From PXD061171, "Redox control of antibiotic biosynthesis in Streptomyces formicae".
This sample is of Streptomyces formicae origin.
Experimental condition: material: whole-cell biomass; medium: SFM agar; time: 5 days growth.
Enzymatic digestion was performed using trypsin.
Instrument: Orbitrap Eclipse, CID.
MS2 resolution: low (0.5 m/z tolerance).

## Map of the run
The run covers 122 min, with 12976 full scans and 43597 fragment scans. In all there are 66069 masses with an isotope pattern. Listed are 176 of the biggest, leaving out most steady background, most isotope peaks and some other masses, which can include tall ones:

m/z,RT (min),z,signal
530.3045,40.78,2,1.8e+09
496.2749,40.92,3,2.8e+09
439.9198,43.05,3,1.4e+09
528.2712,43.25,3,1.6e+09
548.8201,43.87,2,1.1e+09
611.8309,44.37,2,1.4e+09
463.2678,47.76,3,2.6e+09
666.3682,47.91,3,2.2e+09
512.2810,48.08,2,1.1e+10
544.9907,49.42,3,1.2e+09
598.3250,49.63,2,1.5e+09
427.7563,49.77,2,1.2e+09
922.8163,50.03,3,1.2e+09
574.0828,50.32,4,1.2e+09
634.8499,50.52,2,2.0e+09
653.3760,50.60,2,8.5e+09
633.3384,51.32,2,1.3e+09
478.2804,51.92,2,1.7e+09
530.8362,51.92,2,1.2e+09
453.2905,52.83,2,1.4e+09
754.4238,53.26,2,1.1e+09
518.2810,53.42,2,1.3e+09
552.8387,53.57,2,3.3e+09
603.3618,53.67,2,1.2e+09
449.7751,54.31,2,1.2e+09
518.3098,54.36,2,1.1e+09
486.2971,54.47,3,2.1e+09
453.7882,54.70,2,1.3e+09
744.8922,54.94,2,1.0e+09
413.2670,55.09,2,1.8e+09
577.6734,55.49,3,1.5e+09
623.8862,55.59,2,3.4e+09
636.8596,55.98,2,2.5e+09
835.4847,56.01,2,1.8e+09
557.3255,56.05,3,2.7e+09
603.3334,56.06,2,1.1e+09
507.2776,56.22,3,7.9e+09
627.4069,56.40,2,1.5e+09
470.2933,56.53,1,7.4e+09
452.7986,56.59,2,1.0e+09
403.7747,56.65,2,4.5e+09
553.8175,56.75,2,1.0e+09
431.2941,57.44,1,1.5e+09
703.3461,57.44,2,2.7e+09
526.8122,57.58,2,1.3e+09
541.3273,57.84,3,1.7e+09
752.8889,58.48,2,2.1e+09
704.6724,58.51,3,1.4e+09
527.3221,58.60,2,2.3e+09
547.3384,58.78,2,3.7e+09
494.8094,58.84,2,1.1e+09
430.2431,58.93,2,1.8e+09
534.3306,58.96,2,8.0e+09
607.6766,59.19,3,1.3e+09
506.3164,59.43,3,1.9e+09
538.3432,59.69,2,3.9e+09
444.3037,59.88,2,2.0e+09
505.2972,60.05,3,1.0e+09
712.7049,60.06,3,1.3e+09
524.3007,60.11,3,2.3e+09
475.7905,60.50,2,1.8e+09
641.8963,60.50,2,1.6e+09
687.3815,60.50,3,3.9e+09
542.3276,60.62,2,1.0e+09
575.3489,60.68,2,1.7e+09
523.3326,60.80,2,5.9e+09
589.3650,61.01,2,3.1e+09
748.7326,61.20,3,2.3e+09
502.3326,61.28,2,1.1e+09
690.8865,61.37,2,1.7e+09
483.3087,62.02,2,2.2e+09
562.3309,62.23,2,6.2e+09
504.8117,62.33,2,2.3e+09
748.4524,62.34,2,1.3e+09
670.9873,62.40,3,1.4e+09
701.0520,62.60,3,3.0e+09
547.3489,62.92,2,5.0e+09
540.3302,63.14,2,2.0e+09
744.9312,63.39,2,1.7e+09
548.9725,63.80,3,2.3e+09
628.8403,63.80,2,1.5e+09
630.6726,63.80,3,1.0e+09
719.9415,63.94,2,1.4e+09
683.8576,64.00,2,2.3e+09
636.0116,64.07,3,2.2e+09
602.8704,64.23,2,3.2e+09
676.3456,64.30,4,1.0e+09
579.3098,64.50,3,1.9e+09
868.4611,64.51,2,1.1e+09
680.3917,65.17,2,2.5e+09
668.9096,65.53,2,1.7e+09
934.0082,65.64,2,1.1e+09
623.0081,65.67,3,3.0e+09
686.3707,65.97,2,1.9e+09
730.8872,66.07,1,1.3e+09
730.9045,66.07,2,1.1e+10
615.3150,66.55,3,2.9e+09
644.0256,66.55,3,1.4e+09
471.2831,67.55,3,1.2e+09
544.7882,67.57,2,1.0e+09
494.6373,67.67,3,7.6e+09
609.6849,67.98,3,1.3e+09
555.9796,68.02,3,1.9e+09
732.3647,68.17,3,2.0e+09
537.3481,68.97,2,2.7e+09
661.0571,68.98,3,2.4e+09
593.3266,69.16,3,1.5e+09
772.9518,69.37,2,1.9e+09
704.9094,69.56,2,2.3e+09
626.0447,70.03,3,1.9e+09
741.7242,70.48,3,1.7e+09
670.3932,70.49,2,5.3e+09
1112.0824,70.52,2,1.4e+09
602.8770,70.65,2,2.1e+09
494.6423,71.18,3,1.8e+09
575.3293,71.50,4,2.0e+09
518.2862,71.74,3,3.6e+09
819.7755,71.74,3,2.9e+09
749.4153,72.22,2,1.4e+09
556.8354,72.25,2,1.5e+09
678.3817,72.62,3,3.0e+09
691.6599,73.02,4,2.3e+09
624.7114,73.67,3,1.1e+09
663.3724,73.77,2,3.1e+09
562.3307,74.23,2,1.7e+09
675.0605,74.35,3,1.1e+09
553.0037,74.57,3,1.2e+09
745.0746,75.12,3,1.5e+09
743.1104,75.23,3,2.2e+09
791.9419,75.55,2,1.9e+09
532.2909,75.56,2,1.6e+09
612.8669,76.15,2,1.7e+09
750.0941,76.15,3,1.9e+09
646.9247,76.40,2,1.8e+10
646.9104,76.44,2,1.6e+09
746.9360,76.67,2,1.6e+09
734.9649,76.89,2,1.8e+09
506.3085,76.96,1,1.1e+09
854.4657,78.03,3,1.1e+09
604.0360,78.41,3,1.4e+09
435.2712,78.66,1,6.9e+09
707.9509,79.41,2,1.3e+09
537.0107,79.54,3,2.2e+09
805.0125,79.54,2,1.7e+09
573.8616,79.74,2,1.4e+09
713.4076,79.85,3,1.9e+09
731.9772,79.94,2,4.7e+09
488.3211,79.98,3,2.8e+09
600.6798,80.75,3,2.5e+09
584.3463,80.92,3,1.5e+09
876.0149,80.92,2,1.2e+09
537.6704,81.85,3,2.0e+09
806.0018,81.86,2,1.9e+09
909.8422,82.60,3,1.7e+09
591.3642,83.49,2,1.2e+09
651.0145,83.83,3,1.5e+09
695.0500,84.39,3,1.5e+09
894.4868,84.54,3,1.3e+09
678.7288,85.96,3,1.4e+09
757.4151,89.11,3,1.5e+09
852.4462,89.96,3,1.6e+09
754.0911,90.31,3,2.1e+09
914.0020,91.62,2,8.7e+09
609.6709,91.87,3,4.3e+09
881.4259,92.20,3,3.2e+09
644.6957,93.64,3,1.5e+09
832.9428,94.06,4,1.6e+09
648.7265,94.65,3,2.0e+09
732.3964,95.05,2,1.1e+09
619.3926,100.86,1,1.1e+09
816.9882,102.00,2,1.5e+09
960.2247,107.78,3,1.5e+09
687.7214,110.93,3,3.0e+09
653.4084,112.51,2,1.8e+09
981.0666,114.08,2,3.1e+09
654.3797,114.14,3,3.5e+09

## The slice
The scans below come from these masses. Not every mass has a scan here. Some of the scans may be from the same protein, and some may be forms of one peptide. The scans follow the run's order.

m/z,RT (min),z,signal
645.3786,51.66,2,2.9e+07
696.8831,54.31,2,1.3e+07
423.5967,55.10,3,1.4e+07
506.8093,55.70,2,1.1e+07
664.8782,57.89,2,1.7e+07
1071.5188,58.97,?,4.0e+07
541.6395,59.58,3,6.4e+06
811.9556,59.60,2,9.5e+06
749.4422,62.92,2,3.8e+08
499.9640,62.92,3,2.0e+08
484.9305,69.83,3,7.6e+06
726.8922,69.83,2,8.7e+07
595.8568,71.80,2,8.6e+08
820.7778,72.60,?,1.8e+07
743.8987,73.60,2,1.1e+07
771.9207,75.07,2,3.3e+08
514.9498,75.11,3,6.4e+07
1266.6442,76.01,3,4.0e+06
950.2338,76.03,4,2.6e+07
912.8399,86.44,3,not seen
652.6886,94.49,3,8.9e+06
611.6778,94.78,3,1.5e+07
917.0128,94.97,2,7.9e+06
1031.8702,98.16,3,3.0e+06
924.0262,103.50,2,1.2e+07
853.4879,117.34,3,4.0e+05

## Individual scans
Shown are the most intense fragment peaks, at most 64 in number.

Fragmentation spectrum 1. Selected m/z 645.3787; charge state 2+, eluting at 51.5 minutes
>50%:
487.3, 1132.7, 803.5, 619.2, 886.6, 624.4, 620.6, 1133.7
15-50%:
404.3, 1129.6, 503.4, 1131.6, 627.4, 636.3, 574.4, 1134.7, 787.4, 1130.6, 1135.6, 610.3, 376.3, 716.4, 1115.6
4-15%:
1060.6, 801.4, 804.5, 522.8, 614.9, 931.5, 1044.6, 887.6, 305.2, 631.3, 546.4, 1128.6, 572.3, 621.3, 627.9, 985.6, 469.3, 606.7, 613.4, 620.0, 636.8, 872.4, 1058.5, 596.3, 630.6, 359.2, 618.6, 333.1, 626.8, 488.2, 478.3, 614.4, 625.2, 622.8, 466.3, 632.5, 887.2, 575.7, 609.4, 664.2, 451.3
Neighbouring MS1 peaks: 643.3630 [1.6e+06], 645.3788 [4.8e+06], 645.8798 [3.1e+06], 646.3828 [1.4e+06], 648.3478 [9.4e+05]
Ion assignments: y_3 +LAR = 359.2, y_4 +Q = 487.3, y_7 +GGD = 716.4, y_8 +A = 787.4, y_9 +V = 886.6, b_1 +[TMTpro]-V = 404.3, b_2 +V = 503.4, b_3 +A = 574.4, b_6 +GGD = 803.5, b_7 +Q = 931.5, b_8 +L = 1044.6, b_9 +A = 1115.6, y_4-18 = 469.3, b_4-18 = 613.4, a_1 = 376.3, a_3 = 546.4, parent-18^2 = 636.3, y_4 isotope = 488.2, b_6 isotope = 804.5
Match: [TMTpro]-VVAGGDQLAR (0.99)

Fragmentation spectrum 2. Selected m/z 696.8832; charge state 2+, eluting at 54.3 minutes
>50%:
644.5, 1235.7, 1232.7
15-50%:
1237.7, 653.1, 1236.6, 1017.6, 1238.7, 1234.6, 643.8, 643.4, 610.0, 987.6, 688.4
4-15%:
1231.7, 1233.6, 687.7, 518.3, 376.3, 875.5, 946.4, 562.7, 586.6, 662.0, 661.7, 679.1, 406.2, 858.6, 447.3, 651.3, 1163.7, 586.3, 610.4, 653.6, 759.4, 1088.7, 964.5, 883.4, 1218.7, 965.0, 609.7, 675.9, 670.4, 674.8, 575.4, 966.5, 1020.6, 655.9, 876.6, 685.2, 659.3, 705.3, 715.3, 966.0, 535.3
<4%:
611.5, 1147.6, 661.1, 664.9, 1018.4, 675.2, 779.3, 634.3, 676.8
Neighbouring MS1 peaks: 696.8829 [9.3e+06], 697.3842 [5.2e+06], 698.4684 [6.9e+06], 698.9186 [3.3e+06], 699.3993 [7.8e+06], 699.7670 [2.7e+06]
Ion assignments: y_3 +C[Carbamidomethyl]AR = 406.2, y_4 +E = 535.3, y_5 +V = 634.3, y_6 +A = 705.3, y_8 +GL = 875.5, y_9 +A = 946.4, y_10 +A = 1017.6, b_1 +[TMTpro]-A = 376.3, b_2 +A = 447.3, b_3 +A = 518.3, b_4 +G = 575.4, b_6 +LA = 759.4, b_7 +V = 858.6, b_8 +E = 987.6, b_9 +C[Carbamidomethyl] = 1147.6, b_10 +A = 1218.7, b_5-18 = 670.4, parent-18^2 = 687.7, y_8 isotope = 876.6, y_10 isotope = 1018.4
Match: [TMTpro]-AAAGLAVEC[Carbamidomethyl]AR (0.99)

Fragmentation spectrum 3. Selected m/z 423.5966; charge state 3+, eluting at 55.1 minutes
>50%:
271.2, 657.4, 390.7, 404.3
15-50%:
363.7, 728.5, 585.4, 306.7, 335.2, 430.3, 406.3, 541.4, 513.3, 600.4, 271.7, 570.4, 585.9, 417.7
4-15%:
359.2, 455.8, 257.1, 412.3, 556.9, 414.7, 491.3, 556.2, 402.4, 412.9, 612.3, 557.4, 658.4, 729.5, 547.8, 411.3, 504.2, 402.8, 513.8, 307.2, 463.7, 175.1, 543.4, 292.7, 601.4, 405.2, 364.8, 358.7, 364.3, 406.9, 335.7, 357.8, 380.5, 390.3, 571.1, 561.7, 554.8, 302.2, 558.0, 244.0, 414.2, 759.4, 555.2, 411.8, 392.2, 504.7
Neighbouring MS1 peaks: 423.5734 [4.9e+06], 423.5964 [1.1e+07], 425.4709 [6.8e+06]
Ion assignments: y_1 +R = 175.1, y_3 +AL = 359.2, y_4 +A = 430.3, y_5 +L = 543.4, y_6 +G = 600.4, y_7 +G = 657.4, y_8 +A = 728.5, b_1 +[TMTpro]-V = 404.3, b_2 +H = 541.4, b_3 +A = 612.3, b_3^2 = 306.7, b_4^2 +G = 335.2, b_5^2 +G = 363.7, b_7^2 +LA = 455.8, b_8^2 +A = 491.3, b_9^2 +L = 547.8, y_4-18 = 412.3, b_6-18^2 = 411.3, a_2 = 513.3, parent-18^3 = 417.7, b_1 isotope = 405.2, y_6 isotope = 601.4, y_7 isotope = 658.4, y_8 isotope = 729.5
Match: [TMTpro]-VHAGGLAALR (0.99)

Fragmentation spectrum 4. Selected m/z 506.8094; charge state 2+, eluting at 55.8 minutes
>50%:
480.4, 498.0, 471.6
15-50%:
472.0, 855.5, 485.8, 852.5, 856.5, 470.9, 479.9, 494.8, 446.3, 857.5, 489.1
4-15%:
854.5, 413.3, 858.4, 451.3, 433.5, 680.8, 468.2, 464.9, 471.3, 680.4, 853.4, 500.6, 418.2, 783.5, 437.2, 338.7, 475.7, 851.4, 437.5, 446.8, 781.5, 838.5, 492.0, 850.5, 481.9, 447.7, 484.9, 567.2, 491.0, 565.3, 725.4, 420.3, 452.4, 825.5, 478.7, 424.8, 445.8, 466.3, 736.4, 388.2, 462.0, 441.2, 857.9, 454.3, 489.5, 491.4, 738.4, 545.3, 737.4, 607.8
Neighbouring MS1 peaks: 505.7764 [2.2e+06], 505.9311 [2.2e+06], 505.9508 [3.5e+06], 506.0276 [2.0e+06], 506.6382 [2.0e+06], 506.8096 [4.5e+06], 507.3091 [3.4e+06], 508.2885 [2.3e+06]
Ion assignments: nothing assigned
Match: no reliable match

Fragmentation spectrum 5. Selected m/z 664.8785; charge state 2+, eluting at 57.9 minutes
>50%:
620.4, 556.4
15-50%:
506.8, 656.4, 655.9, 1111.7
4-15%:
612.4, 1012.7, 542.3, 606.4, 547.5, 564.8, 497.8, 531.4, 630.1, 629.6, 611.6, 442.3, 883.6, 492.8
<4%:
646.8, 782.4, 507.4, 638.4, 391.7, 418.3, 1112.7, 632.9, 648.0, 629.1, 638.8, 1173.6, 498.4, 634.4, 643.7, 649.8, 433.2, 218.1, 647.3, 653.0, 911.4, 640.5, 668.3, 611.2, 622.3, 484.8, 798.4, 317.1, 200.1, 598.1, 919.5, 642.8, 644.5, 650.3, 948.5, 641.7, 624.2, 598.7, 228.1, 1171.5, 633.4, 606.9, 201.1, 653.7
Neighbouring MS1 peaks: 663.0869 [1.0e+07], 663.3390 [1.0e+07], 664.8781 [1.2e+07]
Ion assignments: y_2 +QA = 218.1, y_8 = 911.4, b_1 +[TMTpro]-I = 418.3, b_2 +L = 531.4, b_4 +HN = 782.4, b_5 +T = 883.6, b_5^2 = 442.3, b_6 +E = 1012.7, b_6^2 = 506.8, b_7 +V = 1111.7, b_7^2 = 556.4, b_8^2 +Q = 620.4, b_7-18^2 or y_5 = 547.5, parent-18^2 = 655.9, b_7 isotope = 1112.7
Match: [TMTpro]-ILHNTEVQA (0.99)

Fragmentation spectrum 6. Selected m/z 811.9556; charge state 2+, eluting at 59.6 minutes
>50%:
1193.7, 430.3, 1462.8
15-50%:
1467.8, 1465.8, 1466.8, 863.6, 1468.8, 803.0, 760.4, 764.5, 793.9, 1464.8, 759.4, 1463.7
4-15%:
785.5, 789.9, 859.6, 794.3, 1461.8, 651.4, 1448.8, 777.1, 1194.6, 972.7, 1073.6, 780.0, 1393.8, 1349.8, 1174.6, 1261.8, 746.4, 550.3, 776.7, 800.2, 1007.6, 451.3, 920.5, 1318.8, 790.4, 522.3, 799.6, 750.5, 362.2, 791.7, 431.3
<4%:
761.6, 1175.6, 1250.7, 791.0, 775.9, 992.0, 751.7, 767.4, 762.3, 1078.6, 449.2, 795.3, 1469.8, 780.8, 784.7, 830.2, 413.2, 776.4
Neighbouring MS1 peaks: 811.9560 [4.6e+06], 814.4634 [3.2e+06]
Ion assignments: y_4 = 430.3, y_8 = 760.4, y_9 +V = 859.6, y_10 +L = 972.7, y_11 +T = 1073.6, y_12 +T = 1174.6, y_13 +S = 1261.8, b_1 +[TMTpro]-G = 362.2, b_2 +S = 449.2, b_3 +T = 550.3, b_4 +T = 651.4, b_5 +L = 764.5, b_6 +V = 863.6, b_7 +G = 920.5, b_8 +S = 1007.6, b_9 +A = 1078.6, b_10 +D = 1193.7, b_11 +G = 1250.7, b_12 +V = 1349.8, b_13 +V = 1448.8, y_4-17 = 413.2, b_5-18 = 746.4, a_3 = 522.3, parent-18^2 = 803.0, y_8 isotope = 761.6, b_10 isotope = 1194.6
Match: [TMTpro]-GSTTLVGSADGVVR (0.99)

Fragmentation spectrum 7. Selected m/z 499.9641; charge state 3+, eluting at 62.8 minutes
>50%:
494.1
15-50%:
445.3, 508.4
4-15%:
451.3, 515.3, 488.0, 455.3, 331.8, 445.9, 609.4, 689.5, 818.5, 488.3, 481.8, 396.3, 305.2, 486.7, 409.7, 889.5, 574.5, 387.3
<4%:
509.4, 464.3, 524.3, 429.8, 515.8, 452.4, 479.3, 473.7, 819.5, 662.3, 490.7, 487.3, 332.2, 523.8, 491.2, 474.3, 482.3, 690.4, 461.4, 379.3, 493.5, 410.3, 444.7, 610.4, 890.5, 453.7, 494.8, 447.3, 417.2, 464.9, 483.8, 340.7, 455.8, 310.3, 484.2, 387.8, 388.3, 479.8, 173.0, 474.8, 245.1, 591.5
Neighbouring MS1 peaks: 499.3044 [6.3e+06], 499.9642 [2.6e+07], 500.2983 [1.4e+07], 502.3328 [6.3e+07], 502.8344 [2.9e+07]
Ion assignments: y_1 +K[TMTpro] = 451.3, y_2 +G = 508.4, y_3 +T = 609.4, y_3^2 = 305.2, b_3 +[TMTpro]-GVL = 574.5, b_4 +D = 689.5, b_5 +E = 818.5, b_5^2 = 409.7, b_6 +A = 889.5, b_6^2 = 445.3, b_8^2 +TG = 524.3, y_4-18^2 = 331.8, y_5-18^2 = 396.3, b_8-18^2 = 515.3, parent-18^3 = 494.1, y_1 isotope = 452.4, y_2 isotope = 509.4, y_3 isotope = 610.4, b_4 isotope = 690.4, b_5 isotope = 819.5, b_6 isotope = 890.5
Match: [TMTpro]-GVLDEATGK[TMTpro] (0.99)

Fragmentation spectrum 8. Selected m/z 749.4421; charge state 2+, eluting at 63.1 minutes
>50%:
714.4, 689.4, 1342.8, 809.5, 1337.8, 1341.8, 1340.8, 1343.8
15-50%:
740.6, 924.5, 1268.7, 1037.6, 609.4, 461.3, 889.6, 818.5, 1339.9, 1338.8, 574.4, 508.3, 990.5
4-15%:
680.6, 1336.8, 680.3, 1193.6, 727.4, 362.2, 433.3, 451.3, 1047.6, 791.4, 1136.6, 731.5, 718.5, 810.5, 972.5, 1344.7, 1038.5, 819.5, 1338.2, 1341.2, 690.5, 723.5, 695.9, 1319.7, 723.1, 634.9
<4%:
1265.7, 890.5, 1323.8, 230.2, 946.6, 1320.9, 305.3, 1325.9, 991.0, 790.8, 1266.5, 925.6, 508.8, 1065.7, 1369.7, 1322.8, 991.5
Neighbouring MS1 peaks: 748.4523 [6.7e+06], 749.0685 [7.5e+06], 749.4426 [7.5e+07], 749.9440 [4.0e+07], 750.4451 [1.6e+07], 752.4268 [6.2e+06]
The same neutral mass as scan 7, at another charge and at about the same time. Recurring here: scan 7's b_3, b_4, b_5, b_6, y_1, y_2 and y_3.
Ion assignments: y_1 +K[TMTpro] = 451.3, y_2 +G = 508.3, y_3 +T = 609.4, y_4 +A = 680.6, y_5 +E = 809.5, y_6 +D = 924.5, y_7 +L = 1037.6, y_8 +V = 1136.6, b_1 +[TMTpro]-G = 362.2, b_2 +V = 461.3, b_3 +L = 574.4, b_4 +D = 689.4, b_5 +E = 818.5, b_6 +A = 889.6, b_7 +T = 990.5, b_8 +G = 1047.6, y_5-18 = 791.4, b_7-18 = 972.5, a_2 or y_1-18 = 433.3, parent-18^2 = 740.6, b_4 isotope = 690.5, y_5 isotope = 810.5, b_5 isotope = 819.5, b_6 isotope = 890.5, y_6 isotope = 925.6, y_7 isotope = 1038.5
Match: [TMTpro]-GVLDEATGK[TMTpro] (0.99)

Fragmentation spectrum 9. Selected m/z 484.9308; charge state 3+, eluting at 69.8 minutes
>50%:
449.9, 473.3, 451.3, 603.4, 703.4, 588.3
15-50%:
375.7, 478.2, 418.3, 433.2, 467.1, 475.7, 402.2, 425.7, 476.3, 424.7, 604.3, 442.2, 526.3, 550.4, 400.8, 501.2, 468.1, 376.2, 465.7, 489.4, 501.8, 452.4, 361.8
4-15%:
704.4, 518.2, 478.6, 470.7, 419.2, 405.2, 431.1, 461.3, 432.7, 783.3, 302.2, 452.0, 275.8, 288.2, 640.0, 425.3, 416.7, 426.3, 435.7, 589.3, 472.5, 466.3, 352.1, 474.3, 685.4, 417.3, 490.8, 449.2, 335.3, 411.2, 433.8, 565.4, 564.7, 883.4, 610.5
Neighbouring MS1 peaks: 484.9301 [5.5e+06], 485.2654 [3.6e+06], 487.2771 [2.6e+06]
Ion assignments: y_2 +LR = 288.2, y_3 +N = 402.2, y_4 +A = 473.3, y_5 +D = 588.3, y_6 +D = 703.4, y_6^2 = 352.1, y_7^2 +F = 425.7, y_9^2 +AN = 518.2, b_1 +[TMTpro]-L = 418.3, b_2 +A = 489.4, b_3 +N = 603.4, b_4^2 +F = 375.7, b_5^2 +D = 433.2, b_6^2 +D = 490.8, b_7^2 +A = 526.3, b_9^2 +NL = 640.0, b_1 isotope = 419.2, y_4 isotope = 474.3, y_5 isotope = 589.3, b_3 isotope = 604.3, y_6 isotope = 704.4
Match: [TMTpro]-LANFDDANLR (0.99)

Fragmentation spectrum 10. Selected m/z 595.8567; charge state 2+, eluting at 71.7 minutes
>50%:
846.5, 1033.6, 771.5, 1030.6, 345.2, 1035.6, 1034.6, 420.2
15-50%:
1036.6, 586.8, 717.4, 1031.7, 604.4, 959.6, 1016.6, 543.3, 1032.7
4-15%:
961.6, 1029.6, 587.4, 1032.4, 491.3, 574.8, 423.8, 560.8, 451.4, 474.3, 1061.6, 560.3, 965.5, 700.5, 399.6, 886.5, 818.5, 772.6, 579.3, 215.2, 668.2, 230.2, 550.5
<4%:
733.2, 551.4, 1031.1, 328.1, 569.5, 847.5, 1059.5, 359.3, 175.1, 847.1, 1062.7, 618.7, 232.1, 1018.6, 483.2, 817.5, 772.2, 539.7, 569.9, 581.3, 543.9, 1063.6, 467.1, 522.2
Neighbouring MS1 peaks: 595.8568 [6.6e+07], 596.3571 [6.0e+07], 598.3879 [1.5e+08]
Ion assignments: y_1 +R = 175.1, y_2 +G = 232.1, y_3 +L = 345.2, y_4 +E = 474.3, y_6 +LI = 700.5, y_7 +A = 771.5, b_1 +[TMTpro]-D = 420.2, b_2 +A = 491.3, b_3 +L = 604.4, b_4 +I = 717.4, b_5 +E = 846.5, b_6 +L = 959.6, b_7 +G = 1016.6, y_2-17 = 215.2, a_5 = 818.5, parent-18^2 = 586.8
Match: [TMTpro]-DALIELGR (0.99)

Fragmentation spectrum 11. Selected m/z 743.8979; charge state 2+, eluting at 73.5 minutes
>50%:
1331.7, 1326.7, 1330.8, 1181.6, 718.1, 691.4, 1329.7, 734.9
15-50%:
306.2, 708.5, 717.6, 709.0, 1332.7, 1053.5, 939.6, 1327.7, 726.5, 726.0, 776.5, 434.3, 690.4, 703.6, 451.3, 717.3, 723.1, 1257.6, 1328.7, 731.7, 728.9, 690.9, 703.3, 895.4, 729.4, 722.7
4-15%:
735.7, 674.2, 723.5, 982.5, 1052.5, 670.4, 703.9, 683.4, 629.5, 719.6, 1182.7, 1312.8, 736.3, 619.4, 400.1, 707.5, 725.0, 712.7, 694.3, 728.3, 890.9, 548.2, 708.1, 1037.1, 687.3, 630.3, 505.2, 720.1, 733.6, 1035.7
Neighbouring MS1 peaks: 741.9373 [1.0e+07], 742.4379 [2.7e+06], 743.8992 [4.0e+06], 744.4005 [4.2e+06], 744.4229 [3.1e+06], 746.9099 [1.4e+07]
Ion assignments: y_2 +MR = 306.2, y_4 +LE = 548.2, y_7 +ALY = 895.4, y_8 +S = 982.5, y_9 +A = 1053.5, b_1 +[TMTpro]-E = 434.3, b_2 +A = 505.2, b_5 +SAL = 776.5, b_6 +Y = 939.6, b_7 +L = 1052.5, b_8 +E = 1181.6, b_9 +M = 1312.8, parent-18^2 = 734.9, b_8 isotope = 1182.7
Match: [TMTpro]-EASALYLEMR (0.99)

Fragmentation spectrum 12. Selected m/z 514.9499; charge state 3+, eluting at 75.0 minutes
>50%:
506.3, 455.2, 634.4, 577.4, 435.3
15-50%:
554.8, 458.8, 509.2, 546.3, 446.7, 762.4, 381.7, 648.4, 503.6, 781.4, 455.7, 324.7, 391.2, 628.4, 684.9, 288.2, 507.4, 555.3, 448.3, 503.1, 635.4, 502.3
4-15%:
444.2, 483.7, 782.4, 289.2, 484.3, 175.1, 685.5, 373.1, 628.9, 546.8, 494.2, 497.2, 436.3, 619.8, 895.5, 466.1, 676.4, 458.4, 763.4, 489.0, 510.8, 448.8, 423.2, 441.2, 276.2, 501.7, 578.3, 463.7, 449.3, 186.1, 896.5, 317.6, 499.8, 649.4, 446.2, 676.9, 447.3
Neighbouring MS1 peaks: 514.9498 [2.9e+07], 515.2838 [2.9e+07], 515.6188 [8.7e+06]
Ion assignments: y_1 +R = 175.1, y_2 +L = 288.2, y_3 +F = 435.3, y_4 +A = 506.3, y_5 +Q = 634.4, y_5^2 = 317.6, y_6 +F = 781.4, y_6^2 = 391.2, y_7 +N = 895.5, y_7^2 = 448.3, y_8^2 +A = 483.7, b_3 +[TMTpro]-SGQ = 577.4, b_4 +A = 648.4, b_5 +N = 762.4, b_5^2 = 381.7, b_6^2 +F = 455.2, b_8^2 +QA = 554.8, b_9^2 +F = 628.4, b_10^2 +L = 684.9, parent-18^3 = 509.2, y_3 isotope = 436.3, y_4 isotope = 507.4, b_3 isotope = 578.3, y_5 isotope = 635.4, b_4 isotope = 649.4, b_5 isotope = 763.4, y_6 isotope = 782.4, y_7 isotope = 896.5
Match: [TMTpro]-SGQANFQAFLR (0.99)

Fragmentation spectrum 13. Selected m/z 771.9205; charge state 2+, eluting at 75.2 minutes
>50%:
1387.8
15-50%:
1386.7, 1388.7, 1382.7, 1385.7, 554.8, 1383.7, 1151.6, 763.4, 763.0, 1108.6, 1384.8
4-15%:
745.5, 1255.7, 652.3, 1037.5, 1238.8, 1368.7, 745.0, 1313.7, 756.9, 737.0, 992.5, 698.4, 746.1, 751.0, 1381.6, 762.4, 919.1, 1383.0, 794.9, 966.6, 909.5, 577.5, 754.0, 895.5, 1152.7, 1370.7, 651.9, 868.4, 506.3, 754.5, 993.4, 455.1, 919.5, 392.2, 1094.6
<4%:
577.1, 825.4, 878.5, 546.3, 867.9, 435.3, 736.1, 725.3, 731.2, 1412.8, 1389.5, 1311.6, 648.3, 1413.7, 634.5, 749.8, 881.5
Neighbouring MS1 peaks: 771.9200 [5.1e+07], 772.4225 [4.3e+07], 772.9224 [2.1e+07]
The same neutral mass as scan 12, in a different charge state and at about the same time. The peaks in common include scan 12's b_3, b_4, b_5, y_3, y_4, y_5 and y_7.
Ion assignments: y_3 +FLR = 435.3, y_4 +A = 506.3, y_5 +Q = 634.5, y_7 +NF = 895.5, y_8 +A = 966.6, y_9 +Q = 1094.6, y_10 +G = 1151.6, b_1 +[TMTpro]-S = 392.2, b_3 +GQ = 577.5, b_4 +A = 648.3, b_5 +N = 762.4, b_6 +F = 909.5, b_7 +Q = 1037.5, b_8 +A = 1108.6, b_9 +F = 1255.7, b_10 +L = 1368.7, y_7-17 = 878.5, b_5-17 = 745.5, b_9-17 = 1238.8, a_6 = 881.5, parent-18^2 = 763.0, y_10 isotope = 1152.7
Match: [TMTpro]-SGQANFQAFLR (0.99)

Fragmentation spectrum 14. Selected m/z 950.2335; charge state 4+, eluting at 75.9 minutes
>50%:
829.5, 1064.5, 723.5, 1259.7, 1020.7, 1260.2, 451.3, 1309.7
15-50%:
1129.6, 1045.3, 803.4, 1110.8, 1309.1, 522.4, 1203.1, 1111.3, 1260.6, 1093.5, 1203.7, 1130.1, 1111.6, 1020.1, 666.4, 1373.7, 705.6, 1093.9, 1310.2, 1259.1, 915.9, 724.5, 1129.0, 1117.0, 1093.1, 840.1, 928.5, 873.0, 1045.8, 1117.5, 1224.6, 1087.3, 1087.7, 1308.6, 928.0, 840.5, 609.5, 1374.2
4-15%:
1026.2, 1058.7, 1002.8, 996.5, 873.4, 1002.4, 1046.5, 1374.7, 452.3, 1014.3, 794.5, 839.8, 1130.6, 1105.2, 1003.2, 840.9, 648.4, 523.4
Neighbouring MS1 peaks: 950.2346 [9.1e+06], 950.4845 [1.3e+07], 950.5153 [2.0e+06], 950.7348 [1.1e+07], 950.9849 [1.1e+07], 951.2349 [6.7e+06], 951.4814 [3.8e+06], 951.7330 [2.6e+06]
Ion assignments: y_1 +K[TMTpro] = 451.3, y_2 +A = 522.4, y_3 +S = 609.5, y_4 +G = 666.4, y_5 +G = 723.5, y_6 +A = 794.5, y_8 +DS = 996.5, b_8 = 1224.6, b_11^2 +PTK[TMTpro] = 928.0, b_14^2 +C[Carbamidomethyl]EI = 1129.0, b_16^2 +FI = 1259.1, b_17^2 +V = 1309.1, y_4-18 = 648.4, y_1 isotope = 452.3, y_2 isotope = 523.4, y_5 isotope = 724.5
Match: [TMTpro]-LSDC[Carbamidomethyl]QSNDPTK[TMTpro]C[Carbamidomethyl]EIFIVEGDSAGGSAK[TMTpro] (0.90)

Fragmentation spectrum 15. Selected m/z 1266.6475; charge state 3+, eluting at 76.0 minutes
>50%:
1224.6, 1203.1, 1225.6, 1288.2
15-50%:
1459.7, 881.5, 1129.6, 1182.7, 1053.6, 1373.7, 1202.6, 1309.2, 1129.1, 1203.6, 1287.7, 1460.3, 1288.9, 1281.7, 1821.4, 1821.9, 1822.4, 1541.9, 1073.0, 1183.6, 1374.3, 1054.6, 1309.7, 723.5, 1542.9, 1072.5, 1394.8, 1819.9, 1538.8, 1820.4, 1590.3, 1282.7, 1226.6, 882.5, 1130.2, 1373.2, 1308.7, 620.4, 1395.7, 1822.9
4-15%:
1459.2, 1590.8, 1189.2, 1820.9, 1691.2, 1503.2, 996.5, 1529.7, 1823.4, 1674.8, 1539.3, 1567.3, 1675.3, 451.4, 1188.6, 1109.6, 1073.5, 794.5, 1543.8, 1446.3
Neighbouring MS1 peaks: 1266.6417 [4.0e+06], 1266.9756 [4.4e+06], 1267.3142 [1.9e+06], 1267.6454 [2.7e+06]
The same neutral mass as scan 14, at another charge and at about the same time. Shared peaks include that scan's b_8, b_14^2, b_17^2, y_1, y_5, y_6 and y_8.
Ion assignments: y_1 +K[TMTpro] = 451.4, y_5 = 723.5, y_6 +A = 794.5, y_7 +S = 881.5, y_8 +D = 996.5, y_9 +G = 1053.6, y_10 +E = 1182.7, y_11 +V = 1281.7, y_12 +I = 1394.8, y_13 +F = 1541.9, y_17^2 = 1188.6, y_19^2 +PT = 1287.7, y_26^2 = 1691.2, b_3 +[TMTpro]-LSD = 620.4, b_7 = 1109.6, b_8 +D = 1224.6, b_13^2 = 1072.5, b_14^2 +I = 1129.1, b_15^2 +F = 1202.6, b_17^2 +IV = 1308.7, b_18^2 +E = 1373.2, b_20^2 +GD = 1459.2, y_7 isotope = 882.5, y_9 isotope = 1054.6, y_10 isotope = 1183.6, b_8 isotope = 1225.6, y_11 isotope = 1282.7, y_12 isotope = 1395.7, y_13 isotope = 1542.9
Match: [TMTpro]-LSDC[Carbamidomethyl]QSNDPTK[TMTpro]C[Carbamidomethyl]EIFIVEGDSAGGSAK[TMTpro] (0.99)

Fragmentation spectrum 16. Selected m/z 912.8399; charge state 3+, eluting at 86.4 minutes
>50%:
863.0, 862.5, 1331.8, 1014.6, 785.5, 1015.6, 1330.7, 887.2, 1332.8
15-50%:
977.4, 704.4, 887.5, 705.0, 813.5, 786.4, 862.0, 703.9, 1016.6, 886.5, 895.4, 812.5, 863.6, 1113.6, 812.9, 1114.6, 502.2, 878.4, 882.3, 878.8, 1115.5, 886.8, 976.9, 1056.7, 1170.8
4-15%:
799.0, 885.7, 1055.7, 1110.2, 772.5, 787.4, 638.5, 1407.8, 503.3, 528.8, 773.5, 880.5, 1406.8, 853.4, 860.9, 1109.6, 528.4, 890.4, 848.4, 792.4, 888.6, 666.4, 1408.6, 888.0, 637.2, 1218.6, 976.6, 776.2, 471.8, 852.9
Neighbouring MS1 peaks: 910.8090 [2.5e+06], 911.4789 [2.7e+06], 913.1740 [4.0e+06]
Ion assignments: nothing assigned
Match: not identified

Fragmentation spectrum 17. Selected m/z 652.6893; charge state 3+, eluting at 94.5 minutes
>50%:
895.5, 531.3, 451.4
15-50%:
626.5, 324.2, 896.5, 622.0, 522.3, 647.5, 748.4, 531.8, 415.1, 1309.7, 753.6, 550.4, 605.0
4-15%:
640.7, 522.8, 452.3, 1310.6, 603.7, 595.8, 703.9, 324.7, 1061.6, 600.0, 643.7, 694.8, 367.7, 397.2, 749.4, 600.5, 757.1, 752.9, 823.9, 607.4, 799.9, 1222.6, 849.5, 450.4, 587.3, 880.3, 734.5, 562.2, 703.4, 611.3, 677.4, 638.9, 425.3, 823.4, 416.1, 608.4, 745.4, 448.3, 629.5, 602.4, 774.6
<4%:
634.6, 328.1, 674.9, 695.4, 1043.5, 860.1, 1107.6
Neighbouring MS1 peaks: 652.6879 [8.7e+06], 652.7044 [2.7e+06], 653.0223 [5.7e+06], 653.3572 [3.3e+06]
Ion assignments: y_1 +K[TMTpro] = 451.4, y_2 +V = 550.4, y_3 +P = 647.5, y_3^2 = 324.2, y_4 +S = 734.5, y_5 +D = 849.5, y_5^2 = 425.3, y_7 +PD = 1061.6, y_7^2 = 531.3, y_8^2 +F = 605.0, y_9^2 +A = 640.7, b_2 +[TMTpro]-WW = 677.4, b_3 +A = 748.4, b_4 +F = 895.5, b_6 +PD = 1107.6, b_7 +D = 1222.6, b_8 +S = 1309.7, b_9^2 +P = 703.9, b_10^2 +V = 753.6, y_3-18 = 629.5, y_7-18^2 = 522.3, y_8-18^2 = 595.8, b_9-18^2 = 694.8, y_1 isotope = 452.3, b_3 isotope = 749.4, b_4 isotope = 896.5, b_8 isotope = 1310.6
Match: [TMTpro]-WWAFPDDSPVK[TMTpro] (0.99)

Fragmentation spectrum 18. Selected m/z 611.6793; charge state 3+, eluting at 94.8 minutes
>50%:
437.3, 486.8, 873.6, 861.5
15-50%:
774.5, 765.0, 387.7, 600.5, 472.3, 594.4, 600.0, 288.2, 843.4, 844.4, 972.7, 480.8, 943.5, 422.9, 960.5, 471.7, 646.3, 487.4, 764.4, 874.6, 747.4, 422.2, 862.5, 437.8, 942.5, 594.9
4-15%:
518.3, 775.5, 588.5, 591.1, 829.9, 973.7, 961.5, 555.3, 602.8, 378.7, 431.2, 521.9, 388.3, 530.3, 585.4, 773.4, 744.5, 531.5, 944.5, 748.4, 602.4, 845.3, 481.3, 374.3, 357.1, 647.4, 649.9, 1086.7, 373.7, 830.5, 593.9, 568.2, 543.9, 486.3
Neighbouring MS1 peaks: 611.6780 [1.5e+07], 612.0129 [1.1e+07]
Ion assignments: y_2 +LR = 288.2, y_4 +DD = 518.3, y_5 +Q = 646.3, y_6 +T = 747.4, y_6^2 = 374.3, y_7 +N = 861.5, y_7^2 = 431.2, y_8 +V = 960.5, y_8^2 = 480.8, y_9^2 +V = 530.3, b_3 +[TMTpro]-IIG = 588.5, b_4 +W = 774.5, b_4^2 = 387.7, b_5 +V = 873.6, b_5^2 = 437.3, b_6 +V = 972.7, b_6^2 = 486.8, b_7 +N = 1086.7, b_7^2 = 543.9, b_8^2 +T = 594.4, b_11^2 +QDD = 773.4, b_12^2 +L = 829.9, y_7-18 = 843.4, y_7-18^2 = 422.2, y_8-18 = 942.5, y_8-17 = 943.5, y_8-18^2 = 471.7, b_8-18^2 = 585.4, b_11-18^2 = 764.4, y_5 isotope = 647.4, y_6 isotope = 748.4, b_4 isotope = 775.5, y_7 isotope = 862.5, b_5 isotope = 874.6, y_8-17 isotope = 944.5, y_8 isotope = 961.5, b_6 isotope = 973.7
Match: [TMTpro]-IIGWVVNTQDDLR (0.99)

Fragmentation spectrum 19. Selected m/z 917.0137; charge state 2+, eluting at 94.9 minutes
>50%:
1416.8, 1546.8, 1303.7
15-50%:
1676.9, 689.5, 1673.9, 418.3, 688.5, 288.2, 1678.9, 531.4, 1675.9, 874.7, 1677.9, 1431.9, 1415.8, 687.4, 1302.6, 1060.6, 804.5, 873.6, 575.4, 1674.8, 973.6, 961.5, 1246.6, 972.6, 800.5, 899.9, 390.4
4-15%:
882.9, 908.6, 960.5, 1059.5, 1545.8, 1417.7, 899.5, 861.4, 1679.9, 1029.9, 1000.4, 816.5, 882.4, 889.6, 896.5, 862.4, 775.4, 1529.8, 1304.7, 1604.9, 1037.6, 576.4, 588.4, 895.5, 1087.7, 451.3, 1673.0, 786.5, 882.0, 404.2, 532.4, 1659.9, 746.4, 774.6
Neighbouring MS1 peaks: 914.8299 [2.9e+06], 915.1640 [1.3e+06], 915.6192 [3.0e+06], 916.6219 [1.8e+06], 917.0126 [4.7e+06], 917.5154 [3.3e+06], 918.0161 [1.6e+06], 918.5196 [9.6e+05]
Same neutral mass as scan 18, in a different charge state and at about the same time. The peaks in common include that scan's b_3, b_4, b_5, b_6, y_2, y_7 and y_8.
Ion assignments: y_2 +LR = 288.2, y_7 = 861.4, y_8 +V = 960.5, y_9 +V = 1059.5, y_11 +GW = 1302.6, y_12 +I = 1415.8, b_1 +[TMTpro]-I = 418.3, b_2 +I = 531.4, b_3 +G = 588.4, b_4 +W = 774.6, b_5 +V = 873.6, b_6 +V = 972.6, b_11 = 1545.8, a_1 = 390.4, a_4 = 746.4, b_2 isotope = 532.4
Match: [TMTpro]-IIGWVVNTQDDLR (0.99)

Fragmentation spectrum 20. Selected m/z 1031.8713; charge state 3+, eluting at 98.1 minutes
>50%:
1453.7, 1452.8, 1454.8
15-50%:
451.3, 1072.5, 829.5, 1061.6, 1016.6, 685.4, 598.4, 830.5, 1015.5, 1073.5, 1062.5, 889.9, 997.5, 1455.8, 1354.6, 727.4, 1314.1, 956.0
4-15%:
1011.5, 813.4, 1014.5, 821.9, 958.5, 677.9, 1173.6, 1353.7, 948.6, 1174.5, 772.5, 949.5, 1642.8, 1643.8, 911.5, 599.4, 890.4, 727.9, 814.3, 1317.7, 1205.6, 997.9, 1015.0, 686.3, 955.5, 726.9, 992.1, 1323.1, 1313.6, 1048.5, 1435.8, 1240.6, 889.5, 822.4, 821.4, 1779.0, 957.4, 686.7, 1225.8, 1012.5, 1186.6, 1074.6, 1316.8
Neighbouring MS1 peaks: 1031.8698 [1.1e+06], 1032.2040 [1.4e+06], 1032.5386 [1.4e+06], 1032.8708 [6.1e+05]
Ion assignments: y_1 +K[TMTpro] = 451.3, y_2 +F = 598.4, y_3 +S = 685.4, y_4 +S = 772.5, y_5 +G = 829.5, y_6 +E = 958.5, y_7 +G = 1015.5, y_8 +G = 1072.5, y_10 +ML = 1316.8, y_13^2 +PEV = 821.9, y_19^2 = 1173.6, b_6 = 948.6, b_7 +I = 1061.6, b_9 +YE = 1353.7, b_10 +V = 1452.8, b_10^2 = 726.9, b_13^2 +PEV = 889.9, b_15^2 +ML = 1011.5, b_20^2 = 1205.6, y_7-18 = 997.5, b_10-17 = 1435.8, y_2 isotope = 599.4, y_3 isotope = 686.3, b_7 isotope = 1062.5
Match: [TMTpro]-ELSNAEIYEVPEVMLGGEGSSFK[TMTpro] (0.99)

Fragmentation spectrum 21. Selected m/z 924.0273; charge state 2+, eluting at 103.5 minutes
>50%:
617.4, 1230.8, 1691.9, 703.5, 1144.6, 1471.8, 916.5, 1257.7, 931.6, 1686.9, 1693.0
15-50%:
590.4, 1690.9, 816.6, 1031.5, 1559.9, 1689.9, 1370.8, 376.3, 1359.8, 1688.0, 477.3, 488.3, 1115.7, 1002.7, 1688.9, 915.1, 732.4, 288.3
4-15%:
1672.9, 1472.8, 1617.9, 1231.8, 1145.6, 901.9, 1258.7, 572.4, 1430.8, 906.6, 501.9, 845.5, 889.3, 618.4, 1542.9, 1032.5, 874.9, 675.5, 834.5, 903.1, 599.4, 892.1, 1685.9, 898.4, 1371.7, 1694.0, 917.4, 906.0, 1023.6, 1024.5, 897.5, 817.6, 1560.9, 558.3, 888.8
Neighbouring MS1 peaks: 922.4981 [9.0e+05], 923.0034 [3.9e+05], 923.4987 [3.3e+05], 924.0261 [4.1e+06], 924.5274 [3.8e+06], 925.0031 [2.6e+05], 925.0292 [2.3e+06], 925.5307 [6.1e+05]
Ion assignments: y_2 +IR = 288.3, y_4 +AE = 488.3, y_5 +E = 617.4, y_6 +D = 732.4, y_7 +L = 845.5, y_8 +A = 916.5, y_9 +D = 1031.5, y_10 +I = 1144.6, y_11 +I = 1257.7, y_12 +L = 1370.8, y_13 +T = 1471.8, b_1 +[TMTpro]-A = 376.3, b_2 +T = 477.3, b_3 +L = 590.4, b_4 +I = 703.5, b_5 +I = 816.6, b_6 +D = 931.6, b_7 +A = 1002.7, b_8 +L = 1115.7, b_9 +D = 1230.8, b_10 +E = 1359.8, b_11 +A = 1430.8, b_12 +E = 1559.9, b_13 +I = 1672.9, y_5-18 = 599.4, y_8-18 = 898.4, b_3-18 = 572.4, a_4 = 675.5, parent-18^2 = 915.1, y_5 isotope = 618.4, b_5 isotope = 817.6, y_8 isotope = 917.4, y_9 isotope = 1032.5, y_10 isotope = 1145.6, b_9 isotope = 1231.8, y_11 isotope = 1258.7, y_12 isotope = 1371.7, y_13 isotope = 1472.8, b_12 isotope = 1560.9
Match: [TMTpro]-ATLIIDALDEAEIR (0.99)

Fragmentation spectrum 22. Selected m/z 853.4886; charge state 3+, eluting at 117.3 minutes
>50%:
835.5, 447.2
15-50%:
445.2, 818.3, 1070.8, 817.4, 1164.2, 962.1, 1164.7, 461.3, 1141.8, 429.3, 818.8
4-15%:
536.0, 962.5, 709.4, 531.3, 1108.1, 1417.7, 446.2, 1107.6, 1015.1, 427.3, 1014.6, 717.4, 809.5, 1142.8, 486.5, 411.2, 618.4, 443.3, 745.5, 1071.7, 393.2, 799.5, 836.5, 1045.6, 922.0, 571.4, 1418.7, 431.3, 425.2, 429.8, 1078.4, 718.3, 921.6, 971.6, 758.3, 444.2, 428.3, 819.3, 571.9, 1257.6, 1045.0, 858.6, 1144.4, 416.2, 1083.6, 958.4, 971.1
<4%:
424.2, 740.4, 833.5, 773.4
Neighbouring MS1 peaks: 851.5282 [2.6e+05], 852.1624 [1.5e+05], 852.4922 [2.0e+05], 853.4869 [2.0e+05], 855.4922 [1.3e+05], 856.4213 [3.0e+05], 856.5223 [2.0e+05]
Ion assignments: y_4 = 416.2, y_5 +D = 531.3, y_6 +S = 618.4, y_7 +V = 717.4, y_8 +T = 818.3, y_13 = 1417.7, y_13^2 = 709.4, b_4 = 745.5, b_5 +L = 858.6, b_6 +L = 971.6, b_6^2 = 486.5, b_7 +V = 1070.8, b_7^2 = 536.0, b_8 +A = 1141.8, b_14^2 = 921.6, b_15^2 +V = 971.1, b_16^2 +S = 1014.6, b_18^2 +DA = 1107.6, b_19^2 +L = 1164.2, b_15-18^2 = 962.1, y_7 isotope = 718.3, b_7 isotope = 1071.7, b_8 isotope = 1142.8, y_13 isotope = 1418.7
Match: [TMTpro]-VLDILLVAPELEMTVSDALGR (0.99)

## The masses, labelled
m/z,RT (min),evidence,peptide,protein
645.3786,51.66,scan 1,[TMTpro]-VVAGGDQLAR,whiA
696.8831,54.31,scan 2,[TMTpro]-AAAGLAVEC[Carbamidomethyl]AR,nnrD
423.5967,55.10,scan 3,[TMTpro]-VHAGGLAALR,nnrD
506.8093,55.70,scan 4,unknown,-
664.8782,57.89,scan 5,[TMTpro]-ILHNTEVQA,gyrB
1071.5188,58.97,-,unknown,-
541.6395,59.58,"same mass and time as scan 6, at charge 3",[TMTpro]-GSTTLVGSADGVVR,nnrD
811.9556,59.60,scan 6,[TMTpro]-GSTTLVGSADGVVR,nnrD
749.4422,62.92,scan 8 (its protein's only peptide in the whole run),[TMTpro]-GVLDEATGK[TMTpro],SPFH/Band 7/PHB domain protein (A0ABY3WUT0) (rests on one peptide)
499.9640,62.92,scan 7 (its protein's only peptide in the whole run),[TMTpro]-GVLDEATGK[TMTpro],SPFH/Band 7/PHB domain protein (A0ABY3WUT0) (rests on one peptide)
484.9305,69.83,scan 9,[TMTpro]-LANFDDANLR,whiA
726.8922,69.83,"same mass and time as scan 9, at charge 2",[TMTpro]-LANFDDANLR,whiA
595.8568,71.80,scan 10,[TMTpro]-DALIELGR,gyrB
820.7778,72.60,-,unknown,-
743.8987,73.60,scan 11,[TMTpro]-EASALYLEMR,Uncharacterized protein (A0A291QBZ8)
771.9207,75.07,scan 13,[TMTpro]-SGQANFQAFLR,Uncharacterized protein (A0A291QBZ8)
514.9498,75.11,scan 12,[TMTpro]-SGQANFQAFLR,Uncharacterized protein (A0A291QBZ8)
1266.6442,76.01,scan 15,[TMTpro]-LSDC[Carbamidomethyl]QSNDPTK[TMTpro]C[Carbamidomethyl]EIFIVEGDSAGGSAK[TMTpro],gyrB
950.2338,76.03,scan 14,[TMTpro]-LSDC[Carbamidomethyl]QSNDPTK[TMTpro]C[Carbamidomethyl]EIFIVEGDSAGGSAK[TMTpro],gyrB
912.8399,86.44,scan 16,unknown,-
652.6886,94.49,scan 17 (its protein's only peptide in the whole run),[TMTpro]-WWAFPDDSPVK[TMTpro],"Hydrolase, alpha/beta hydrolase fold family (A0A291QGA2) (rests on one peptide)"
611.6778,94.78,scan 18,[TMTpro]-IIGWVVNTQDDLR,Glycerophosphoryl diester phosphodiesterase (A0A291Q2W4)
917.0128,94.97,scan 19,[TMTpro]-IIGWVVNTQDDLR,Glycerophosphoryl diester phosphodiesterase (A0A291Q2W4)
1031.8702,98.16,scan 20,[TMTpro]-ELSNAEIYEVPEVMLGGEGSSFK[TMTpro],Uncharacterized protein (A0A291QBZ8)
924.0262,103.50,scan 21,[TMTpro]-ATLIIDALDEAEIR,Uncharacterized protein (A0A291QBZ8)
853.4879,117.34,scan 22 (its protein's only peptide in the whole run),[TMTpro]-VLDILLVAPELEMTVSDALGR,Uncharacterized protein (A0A291QAE1) (rests on one peptide)

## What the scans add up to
- Scans 1 and 9: 2 peptides of Probable cell division protein WhiA (whiA, A0A291Q574). These scans cover residues 90-99 and 224-233 of its 333 residues.
- Scans 2, 3 and 6: 3 peptides of ADP-dependent (S)-NAD(P)H-hydrate dehydratase (nnrD, A0A291QDR5). These scans cover residues 13-23, 70-79 and 374-387 of its 461 residues.
- Scans 5, 10, 14 and 15: 3 peptides of DNA gyrase subunit B (gyrB, A0A291QCA5). These scans cover residues 456-482, 510-518 and 602-609 of its 688 residues.
- Scans 11, 12, 13, 20 and 21: 4 peptides of Uncharacterized protein (KY5_4213, A0A291QBZ8). These scans cover residues 118-142, 514-536 and 618-627 of its 720 residues.